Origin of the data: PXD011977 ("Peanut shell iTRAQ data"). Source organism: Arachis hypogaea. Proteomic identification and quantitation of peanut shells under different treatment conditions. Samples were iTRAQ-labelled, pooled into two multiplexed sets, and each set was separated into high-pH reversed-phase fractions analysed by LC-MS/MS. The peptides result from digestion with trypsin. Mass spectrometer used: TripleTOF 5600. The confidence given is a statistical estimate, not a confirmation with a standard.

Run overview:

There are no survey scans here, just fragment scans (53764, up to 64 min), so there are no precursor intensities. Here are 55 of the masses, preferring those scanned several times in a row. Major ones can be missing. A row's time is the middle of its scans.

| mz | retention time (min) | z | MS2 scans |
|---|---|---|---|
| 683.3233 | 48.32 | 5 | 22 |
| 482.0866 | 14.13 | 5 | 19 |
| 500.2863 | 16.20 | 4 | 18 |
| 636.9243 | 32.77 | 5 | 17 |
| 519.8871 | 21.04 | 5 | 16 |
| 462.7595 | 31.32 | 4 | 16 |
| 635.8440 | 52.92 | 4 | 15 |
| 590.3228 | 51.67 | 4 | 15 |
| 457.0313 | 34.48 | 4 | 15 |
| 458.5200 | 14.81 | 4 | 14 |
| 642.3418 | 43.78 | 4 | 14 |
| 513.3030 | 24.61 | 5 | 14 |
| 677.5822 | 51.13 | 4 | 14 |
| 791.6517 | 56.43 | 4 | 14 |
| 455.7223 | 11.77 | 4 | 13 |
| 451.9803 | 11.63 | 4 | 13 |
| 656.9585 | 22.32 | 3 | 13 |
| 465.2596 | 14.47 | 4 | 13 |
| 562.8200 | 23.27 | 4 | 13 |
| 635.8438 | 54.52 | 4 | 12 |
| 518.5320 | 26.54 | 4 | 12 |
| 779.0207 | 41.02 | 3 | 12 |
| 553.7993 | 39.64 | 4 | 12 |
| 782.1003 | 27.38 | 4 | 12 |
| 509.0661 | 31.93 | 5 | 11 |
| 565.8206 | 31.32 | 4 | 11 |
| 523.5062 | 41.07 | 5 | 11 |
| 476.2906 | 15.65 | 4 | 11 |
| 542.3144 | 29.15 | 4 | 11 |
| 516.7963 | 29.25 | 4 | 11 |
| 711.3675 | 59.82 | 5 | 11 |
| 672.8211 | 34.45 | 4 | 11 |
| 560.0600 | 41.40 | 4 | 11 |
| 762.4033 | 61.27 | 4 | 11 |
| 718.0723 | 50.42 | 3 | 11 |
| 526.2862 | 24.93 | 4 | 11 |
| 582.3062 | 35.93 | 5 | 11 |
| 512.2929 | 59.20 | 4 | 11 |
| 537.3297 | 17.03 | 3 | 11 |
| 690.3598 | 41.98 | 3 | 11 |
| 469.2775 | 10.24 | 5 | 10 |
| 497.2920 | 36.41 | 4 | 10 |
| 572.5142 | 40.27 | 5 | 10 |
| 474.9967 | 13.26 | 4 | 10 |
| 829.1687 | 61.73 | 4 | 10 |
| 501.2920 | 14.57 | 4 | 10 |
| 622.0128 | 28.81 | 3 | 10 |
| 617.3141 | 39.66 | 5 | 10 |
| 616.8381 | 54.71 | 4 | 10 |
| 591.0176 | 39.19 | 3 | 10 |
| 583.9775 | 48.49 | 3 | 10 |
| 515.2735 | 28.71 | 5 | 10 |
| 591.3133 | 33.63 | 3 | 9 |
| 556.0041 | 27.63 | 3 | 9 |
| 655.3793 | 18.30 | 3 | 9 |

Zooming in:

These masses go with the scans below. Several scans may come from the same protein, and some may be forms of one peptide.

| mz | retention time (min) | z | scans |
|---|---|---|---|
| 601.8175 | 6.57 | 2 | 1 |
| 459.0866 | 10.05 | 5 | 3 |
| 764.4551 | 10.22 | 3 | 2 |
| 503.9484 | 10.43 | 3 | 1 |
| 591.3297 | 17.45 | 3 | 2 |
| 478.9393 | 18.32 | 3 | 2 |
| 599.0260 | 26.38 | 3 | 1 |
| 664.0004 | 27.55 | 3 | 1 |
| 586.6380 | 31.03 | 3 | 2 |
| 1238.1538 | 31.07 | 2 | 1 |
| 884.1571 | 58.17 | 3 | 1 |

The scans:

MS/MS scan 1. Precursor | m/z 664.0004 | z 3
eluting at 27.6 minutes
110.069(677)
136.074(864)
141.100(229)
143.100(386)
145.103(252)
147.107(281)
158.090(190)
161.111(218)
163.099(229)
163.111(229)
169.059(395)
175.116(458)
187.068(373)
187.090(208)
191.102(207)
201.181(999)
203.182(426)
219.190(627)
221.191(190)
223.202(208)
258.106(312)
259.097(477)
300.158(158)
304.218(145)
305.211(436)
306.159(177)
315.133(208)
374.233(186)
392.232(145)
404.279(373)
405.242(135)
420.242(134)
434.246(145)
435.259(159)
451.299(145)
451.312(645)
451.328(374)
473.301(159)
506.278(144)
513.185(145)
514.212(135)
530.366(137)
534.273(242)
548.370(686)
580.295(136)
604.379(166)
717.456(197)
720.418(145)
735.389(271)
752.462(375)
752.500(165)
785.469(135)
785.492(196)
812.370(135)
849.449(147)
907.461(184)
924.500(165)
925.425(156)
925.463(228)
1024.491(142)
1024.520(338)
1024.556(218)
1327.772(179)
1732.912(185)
First choice: [Acetyl]-SGAGQAIDMEHVGFPK[iTRAQ8plex] (prob. 90%)
Protein: EF-hand domain-containing protein (Ahy_B03g063849, A0A444ZYK3)
Fragment matches:
451.312 → y1
548.370 → y2
752.462 → y4
1732.912 → y13
258.106 → b3
315.133 → b4
169.059 → b2-H2O
110.069 → imm. H
305.211 → whole tag

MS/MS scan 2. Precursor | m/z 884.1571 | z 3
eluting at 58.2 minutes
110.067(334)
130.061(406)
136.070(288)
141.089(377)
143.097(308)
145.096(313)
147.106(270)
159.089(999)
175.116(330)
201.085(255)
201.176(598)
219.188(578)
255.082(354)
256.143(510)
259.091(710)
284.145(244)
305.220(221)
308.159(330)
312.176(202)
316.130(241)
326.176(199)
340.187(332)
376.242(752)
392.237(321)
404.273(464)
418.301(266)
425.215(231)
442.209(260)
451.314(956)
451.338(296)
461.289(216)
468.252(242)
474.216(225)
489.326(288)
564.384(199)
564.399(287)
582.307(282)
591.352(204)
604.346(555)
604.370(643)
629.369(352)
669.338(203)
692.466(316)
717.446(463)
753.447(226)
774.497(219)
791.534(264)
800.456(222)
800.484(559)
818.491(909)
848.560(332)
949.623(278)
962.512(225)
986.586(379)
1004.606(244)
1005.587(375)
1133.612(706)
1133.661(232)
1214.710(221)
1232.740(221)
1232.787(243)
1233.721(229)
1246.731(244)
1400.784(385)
First choice: [iTRAQ8plex]-AIDLTWELTAPWTGVQIK[iTRAQ8plex] (prob. 99%)
Protein: soluble epoxide hydrolase (Ahy_A06g027052, A0A445CMH5)
Fragment matches:
451.314 → y1
564.399 → y2
692.466 → y3
791.534 → y4
848.560 → y5
1232.740 → y8
376.242 → b1
489.326 → b2
604.370 → b3
717.446 → b4
818.491 → b5
1133.612 → b7
774.497 → y4-NH3
1214.710 → y8-H2O
800.484 → b5-H2O
1400.784 → b10-H2O
442.209 → internal PWTG
669.338 → internal PWTGVQ
159.089 → imm. W

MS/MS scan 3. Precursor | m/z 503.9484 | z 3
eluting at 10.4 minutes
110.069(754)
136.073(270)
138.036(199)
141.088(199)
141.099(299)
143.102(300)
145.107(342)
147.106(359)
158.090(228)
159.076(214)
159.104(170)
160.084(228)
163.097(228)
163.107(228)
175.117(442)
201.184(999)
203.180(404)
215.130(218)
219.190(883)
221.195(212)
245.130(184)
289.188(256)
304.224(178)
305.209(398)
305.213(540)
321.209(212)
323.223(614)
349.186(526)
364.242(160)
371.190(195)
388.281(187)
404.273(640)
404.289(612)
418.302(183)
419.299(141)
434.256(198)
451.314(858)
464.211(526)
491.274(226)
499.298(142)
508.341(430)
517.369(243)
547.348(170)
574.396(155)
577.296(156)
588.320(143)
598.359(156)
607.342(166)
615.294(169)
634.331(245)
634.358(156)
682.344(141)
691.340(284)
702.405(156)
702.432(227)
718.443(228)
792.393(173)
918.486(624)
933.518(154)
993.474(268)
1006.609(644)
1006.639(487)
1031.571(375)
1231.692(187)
First choice: [iTRAQ8plex]-VIGSGTNLDSSR (prob. 99%)
Protein: L-lactate dehydrogenase (Ahy_B05g079049, A0A444Z8V6)
Fragment matches:
175.117 → y1
349.186 → y3
464.211 → y4
577.296 → y5
691.340 → y6
792.393 → y7
993.474 → y10
404.289 → b1
517.369 → b2
574.396 → b3
718.443 → b5
933.518 → b7
158.090 → y1-NH3
245.130 → y2-NH3
305.213 → whole tag

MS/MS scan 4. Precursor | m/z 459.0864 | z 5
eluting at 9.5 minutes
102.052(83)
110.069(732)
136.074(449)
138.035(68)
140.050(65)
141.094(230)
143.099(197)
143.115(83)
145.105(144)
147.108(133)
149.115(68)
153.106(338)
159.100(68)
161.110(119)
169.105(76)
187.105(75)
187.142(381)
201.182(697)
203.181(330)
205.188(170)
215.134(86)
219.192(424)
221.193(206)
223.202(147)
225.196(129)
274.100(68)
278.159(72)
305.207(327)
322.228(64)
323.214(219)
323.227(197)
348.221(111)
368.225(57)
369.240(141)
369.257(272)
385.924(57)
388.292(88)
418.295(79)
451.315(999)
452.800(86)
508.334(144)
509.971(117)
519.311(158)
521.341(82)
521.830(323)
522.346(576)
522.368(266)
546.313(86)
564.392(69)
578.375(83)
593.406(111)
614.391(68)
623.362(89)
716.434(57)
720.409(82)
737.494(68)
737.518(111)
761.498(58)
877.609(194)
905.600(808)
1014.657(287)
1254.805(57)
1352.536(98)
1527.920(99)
First choice: [iTRAQ8plex]-K[iTRAQ8plex]PAHLVTGDELAK[iTRAQ8plex] (prob. 99%)
Protein: Tyrosinase copper-binding domain-containing protein (Ahy_B03g063277, A0A444ZWV1)
Fragment matches:
451.315 → y1
522.346 → y2
737.518 → b1
369.257 → b1++
905.600 → b3
521.830 → b4++
348.221 → b4+++
578.375 → b5++
385.924 → b5+++
1254.805 → b6
1527.920 → b9
509.971 → b9+++
720.409 → y11-H2O++
877.609 → a3
274.100 → internal TGD
110.069 → imm. H

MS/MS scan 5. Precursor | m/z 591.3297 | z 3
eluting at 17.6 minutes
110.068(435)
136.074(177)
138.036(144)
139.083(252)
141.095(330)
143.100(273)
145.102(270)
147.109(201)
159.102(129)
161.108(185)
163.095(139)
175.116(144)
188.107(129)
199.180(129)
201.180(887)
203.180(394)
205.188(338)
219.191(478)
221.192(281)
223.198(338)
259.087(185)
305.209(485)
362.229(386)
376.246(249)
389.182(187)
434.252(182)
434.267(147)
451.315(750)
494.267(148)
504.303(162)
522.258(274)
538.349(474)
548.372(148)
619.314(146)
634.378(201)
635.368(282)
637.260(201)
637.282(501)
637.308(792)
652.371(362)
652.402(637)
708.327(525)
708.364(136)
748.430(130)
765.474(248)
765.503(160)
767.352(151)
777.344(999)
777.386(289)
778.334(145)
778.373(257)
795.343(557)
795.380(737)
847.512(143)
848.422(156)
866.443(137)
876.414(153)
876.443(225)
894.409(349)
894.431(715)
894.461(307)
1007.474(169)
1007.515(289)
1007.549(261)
First choice: [iTRAQ8plex]-GC[Carbamidomethyl]DASVLLNSK[iTRAQ8plex] (prob. 99%)
Protein: Peroxidase (Ahy_Scaffold1g107154, A0A444WUN0)
Fragment matches:
451.315 → y1
538.349 → y2
652.402 → y3
765.474 → y4
362.229 → b1
522.258 → b2
637.282 → b3
708.327 → b4
894.431 → b6
1007.515 → b7
634.378 → y3-H2O
635.368 → y3-NH3
777.344 → b5-H2O
876.414 → b6-H2O
494.267 → a2
305.209 → whole tag

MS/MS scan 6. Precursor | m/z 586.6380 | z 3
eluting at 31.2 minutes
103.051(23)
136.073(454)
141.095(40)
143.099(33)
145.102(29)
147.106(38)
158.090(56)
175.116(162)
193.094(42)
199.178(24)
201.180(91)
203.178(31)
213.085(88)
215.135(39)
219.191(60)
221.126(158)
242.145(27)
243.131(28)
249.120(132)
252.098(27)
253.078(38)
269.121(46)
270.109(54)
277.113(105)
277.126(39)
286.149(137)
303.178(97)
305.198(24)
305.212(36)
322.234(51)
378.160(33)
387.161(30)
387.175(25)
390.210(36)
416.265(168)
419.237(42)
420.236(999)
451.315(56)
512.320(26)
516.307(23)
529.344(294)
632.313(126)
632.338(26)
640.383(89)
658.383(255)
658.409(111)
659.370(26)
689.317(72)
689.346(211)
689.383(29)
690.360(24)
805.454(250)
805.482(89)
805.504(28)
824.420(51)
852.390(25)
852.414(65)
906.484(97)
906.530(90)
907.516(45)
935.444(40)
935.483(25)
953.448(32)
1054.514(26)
First choice: [iTRAQ8plex]-DPDGYTFELIQR (prob. 99%)
Protein: Lactoylglutathione lyase (Ahy_A04g021207, A0A445DJL0)
Fragment matches:
175.116 → y1
303.178 → y2
416.265 → y3
529.344 → y4
658.383 → y5
805.454 → y6
420.236 → b1
632.313 → b3
689.346 → b4
852.414 → b5
953.448 → b6
158.090 → y1-NH3
286.149 → y2-NH3
512.320 → y4-NH3
640.383 → y5-H2O
935.444 → b6-H2O
213.085 → internal PD
221.126 → internal TF-CO
243.131 → internal EL
249.120 → internal TF
270.109 → internal PDG
136.073 → imm. Y
305.212 → whole tag

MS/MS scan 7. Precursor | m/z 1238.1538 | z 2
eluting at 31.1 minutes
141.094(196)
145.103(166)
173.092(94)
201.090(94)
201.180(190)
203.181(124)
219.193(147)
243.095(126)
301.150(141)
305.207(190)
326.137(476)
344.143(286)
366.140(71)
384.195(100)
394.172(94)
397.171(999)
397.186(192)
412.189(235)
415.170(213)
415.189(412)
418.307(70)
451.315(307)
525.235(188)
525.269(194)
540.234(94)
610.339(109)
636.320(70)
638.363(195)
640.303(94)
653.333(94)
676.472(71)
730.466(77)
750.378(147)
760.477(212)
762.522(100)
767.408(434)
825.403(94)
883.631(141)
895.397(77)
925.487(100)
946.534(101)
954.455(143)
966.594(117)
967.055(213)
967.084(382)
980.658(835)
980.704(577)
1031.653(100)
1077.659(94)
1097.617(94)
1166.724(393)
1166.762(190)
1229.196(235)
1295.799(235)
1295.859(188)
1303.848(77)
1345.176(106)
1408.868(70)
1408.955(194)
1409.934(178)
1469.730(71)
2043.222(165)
First choice: [Acetyl]-AETAQPNAELLEWPK[iTRAQ8plex]K[iTRAQ8plex] (prob. 99%)
Protein: Lactoylglutathione lyase (Ahy_A04g021207, A0A445DJL0)
Fragment matches:
451.315 → y1
883.631 → y2
980.658 → y3
1166.762 → y4
1295.799 → y5
1408.868 → y6
967.084 → y11++
243.095 → b2
344.143 → b3
415.189 → b4
640.303 → b6
2043.222 → y12-H2O
326.137 → b3-H2O
397.171 → b4-H2O
525.235 → b5-H2O
1229.196 → precursor-H2O++
173.092 → internal TA
201.090 → internal AE
301.150 → internal TAQ
525.269 → internal PNAEL

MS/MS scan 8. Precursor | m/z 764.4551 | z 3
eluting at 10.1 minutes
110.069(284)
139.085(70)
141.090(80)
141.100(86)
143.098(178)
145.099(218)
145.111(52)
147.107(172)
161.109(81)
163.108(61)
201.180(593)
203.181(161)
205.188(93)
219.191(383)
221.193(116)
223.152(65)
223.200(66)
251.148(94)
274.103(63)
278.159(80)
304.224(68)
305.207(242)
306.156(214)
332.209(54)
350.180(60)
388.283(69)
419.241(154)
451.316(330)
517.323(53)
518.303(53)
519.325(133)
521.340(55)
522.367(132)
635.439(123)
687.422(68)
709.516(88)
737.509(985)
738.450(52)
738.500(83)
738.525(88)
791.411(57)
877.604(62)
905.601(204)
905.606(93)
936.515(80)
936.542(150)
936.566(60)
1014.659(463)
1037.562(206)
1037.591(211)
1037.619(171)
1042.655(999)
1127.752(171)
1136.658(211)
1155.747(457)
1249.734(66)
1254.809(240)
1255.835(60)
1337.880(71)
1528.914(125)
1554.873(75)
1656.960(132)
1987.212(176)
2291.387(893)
The same neutral mass as scan 4, in a different charge state. The peaks in common include scan 4's b1, b3, b6 and y1.
First choice: [iTRAQ8plex]-K[iTRAQ8plex]PAHLVTGDELAK[iTRAQ8plex] (prob. 99%)
Protein: Tyrosinase copper-binding domain-containing protein (Ahy_B03g063277, A0A444ZWV1)
Fragment matches:
451.316 → y1
635.439 → y3
936.542 → y6
1037.591 → y7
1136.658 → y8
1249.734 → y9
1554.873 → y12
737.509 → b1
905.601 → b3
1042.655 → b4
1155.747 → b5
1254.809 → b6
1656.960 → b10
709.516 → a1
877.604 → a3
1014.659 → a4
1127.752 → a5
2291.387 → precursor
251.148 → internal HL
274.103 → internal TGD
306.156 → internal PAH
419.241 → internal PAHL
110.069 → imm. H

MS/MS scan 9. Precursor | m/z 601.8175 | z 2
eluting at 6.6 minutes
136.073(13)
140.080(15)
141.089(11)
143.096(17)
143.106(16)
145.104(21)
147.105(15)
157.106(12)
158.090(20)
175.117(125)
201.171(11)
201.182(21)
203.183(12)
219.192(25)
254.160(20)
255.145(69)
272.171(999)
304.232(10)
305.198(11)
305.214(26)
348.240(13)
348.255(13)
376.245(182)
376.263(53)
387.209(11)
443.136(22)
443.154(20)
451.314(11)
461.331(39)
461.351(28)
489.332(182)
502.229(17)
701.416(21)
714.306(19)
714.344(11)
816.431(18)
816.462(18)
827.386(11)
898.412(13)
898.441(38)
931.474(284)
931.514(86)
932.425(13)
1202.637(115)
First choice: [iTRAQ8plex]-ALPDDDPR (prob. 99%)
Protein: Tyrosinase copper-binding domain-containing protein (Ahy_B03g063277, A0A444ZWV1)
Fragment matches:
175.117 → y1
272.171 → y2
502.229 → y4
714.306 → y6
827.386 → y7
376.245 → b1
489.332 → b2
701.416 → b4
816.431 → b5
931.474 → b6
158.090 → y1-NH3
254.160 → y2-H2O
255.145 → y2-NH3
348.255 → a1
461.331 → a2
443.136 → internal PDDD
305.214 → whole tag

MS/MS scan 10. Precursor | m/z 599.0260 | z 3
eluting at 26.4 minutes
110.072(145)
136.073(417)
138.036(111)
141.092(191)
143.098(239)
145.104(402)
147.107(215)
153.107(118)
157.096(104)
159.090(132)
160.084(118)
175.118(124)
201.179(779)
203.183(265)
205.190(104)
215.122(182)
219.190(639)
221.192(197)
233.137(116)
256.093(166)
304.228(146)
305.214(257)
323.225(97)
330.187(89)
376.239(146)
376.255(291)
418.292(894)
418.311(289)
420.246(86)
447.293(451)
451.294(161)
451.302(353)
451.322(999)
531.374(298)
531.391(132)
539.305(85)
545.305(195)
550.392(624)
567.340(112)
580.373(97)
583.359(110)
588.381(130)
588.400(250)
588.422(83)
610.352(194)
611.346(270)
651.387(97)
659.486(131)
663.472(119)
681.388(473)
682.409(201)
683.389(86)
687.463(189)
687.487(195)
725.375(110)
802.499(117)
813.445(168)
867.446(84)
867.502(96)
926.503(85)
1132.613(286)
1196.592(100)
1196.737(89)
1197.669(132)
First choice: [iTRAQ8plex]-LIGVDGTDGIVK[iTRAQ8plex] (prob. 99%)
Protein: Transcription elongation factor SPT5 (Ahy_A07g033903, A0A445CAI9)
Fragment matches:
451.322 → y1
550.392 → y2
663.472 → y3
418.292 → b1
531.374 → b2
588.400 → b3
687.463 → b4
802.499 → b5
1132.613 → b9
305.214 → whole tag

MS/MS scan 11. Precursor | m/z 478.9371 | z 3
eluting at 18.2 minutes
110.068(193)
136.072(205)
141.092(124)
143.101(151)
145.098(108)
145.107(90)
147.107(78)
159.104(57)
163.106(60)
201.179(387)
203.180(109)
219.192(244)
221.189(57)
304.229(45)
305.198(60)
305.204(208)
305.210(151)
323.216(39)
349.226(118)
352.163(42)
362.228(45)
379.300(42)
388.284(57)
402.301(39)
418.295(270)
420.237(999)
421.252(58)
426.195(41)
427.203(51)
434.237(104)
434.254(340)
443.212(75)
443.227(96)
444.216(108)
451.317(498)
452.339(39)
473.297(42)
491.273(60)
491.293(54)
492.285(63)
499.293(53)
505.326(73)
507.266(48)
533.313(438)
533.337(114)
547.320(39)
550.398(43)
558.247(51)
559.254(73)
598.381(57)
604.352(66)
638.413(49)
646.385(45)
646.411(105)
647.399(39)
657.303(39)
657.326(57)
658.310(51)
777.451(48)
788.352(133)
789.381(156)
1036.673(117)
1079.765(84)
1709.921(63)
First choice: unidentified

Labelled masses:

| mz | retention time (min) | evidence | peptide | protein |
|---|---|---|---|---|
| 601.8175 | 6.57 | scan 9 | [iTRAQ8plex]-ALPDDDPR | Tyrosinase copper-binding domain-containing protein (A0A444ZWV1) |
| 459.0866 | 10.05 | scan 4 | [iTRAQ8plex]-K[iTRAQ8plex]PAHLVTGDELAK[iTRAQ8plex] | Tyrosinase copper-binding domain-containing protein (A0A444ZWV1) |
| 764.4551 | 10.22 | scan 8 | [iTRAQ8plex]-K[iTRAQ8plex]PAHLVTGDELAK[iTRAQ8plex] | Tyrosinase copper-binding domain-containing protein (A0A444ZWV1) |
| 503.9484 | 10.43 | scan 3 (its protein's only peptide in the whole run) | [iTRAQ8plex]-VIGSGTNLDSSR | L-lactate dehydrogenase (A0A444Z8V6) (rests on one peptide) |
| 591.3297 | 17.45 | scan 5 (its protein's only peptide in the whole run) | [iTRAQ8plex]-GC[Carbamidomethyl]DASVLLNSK[iTRAQ8plex] | Peroxidase (A0A444WUN0) (rests on one peptide) |
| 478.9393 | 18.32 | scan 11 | not assigned | - |
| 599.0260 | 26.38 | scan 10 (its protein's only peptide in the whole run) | [iTRAQ8plex]-LIGVDGTDGIVK[iTRAQ8plex] | Transcription elongation factor SPT5 (A0A445CAI9) (rests on one peptide) |
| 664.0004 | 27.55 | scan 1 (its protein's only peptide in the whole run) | [Acetyl]-SGAGQAIDMEHVGFPK[iTRAQ8plex] | EF-hand domain-containing protein (A0A444ZYK3) (rests on one peptide) |
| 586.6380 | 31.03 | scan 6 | [iTRAQ8plex]-DPDGYTFELIQR | Lactoylglutathione lyase (A0A445DJL0) |
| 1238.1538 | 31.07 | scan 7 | [Acetyl]-AETAQPNAELLEWPK[iTRAQ8plex]K[iTRAQ8plex] | Lactoylglutathione lyase (A0A445DJL0) |
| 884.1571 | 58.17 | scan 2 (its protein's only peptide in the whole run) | [iTRAQ8plex]-AIDLTWELTAPWTGVQIK[iTRAQ8plex] | soluble epoxide hydrolase (A0A445CMH5) (rests on one peptide) |

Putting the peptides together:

- Scans 4, 8 and 9: 2 peptides of Tyrosinase copper-binding domain-containing protein (Ahy_B03g063277, A0A444ZWV1). These scans cover residues 135-147 and 157-164 of its 578 residues.
- Scans 6 and 7: 2 peptides of Lactoylglutathione lyase (Ahy_A04g021207, A0A445DJL0). These scans cover residues 2-17 and 134-145 of its 287 residues.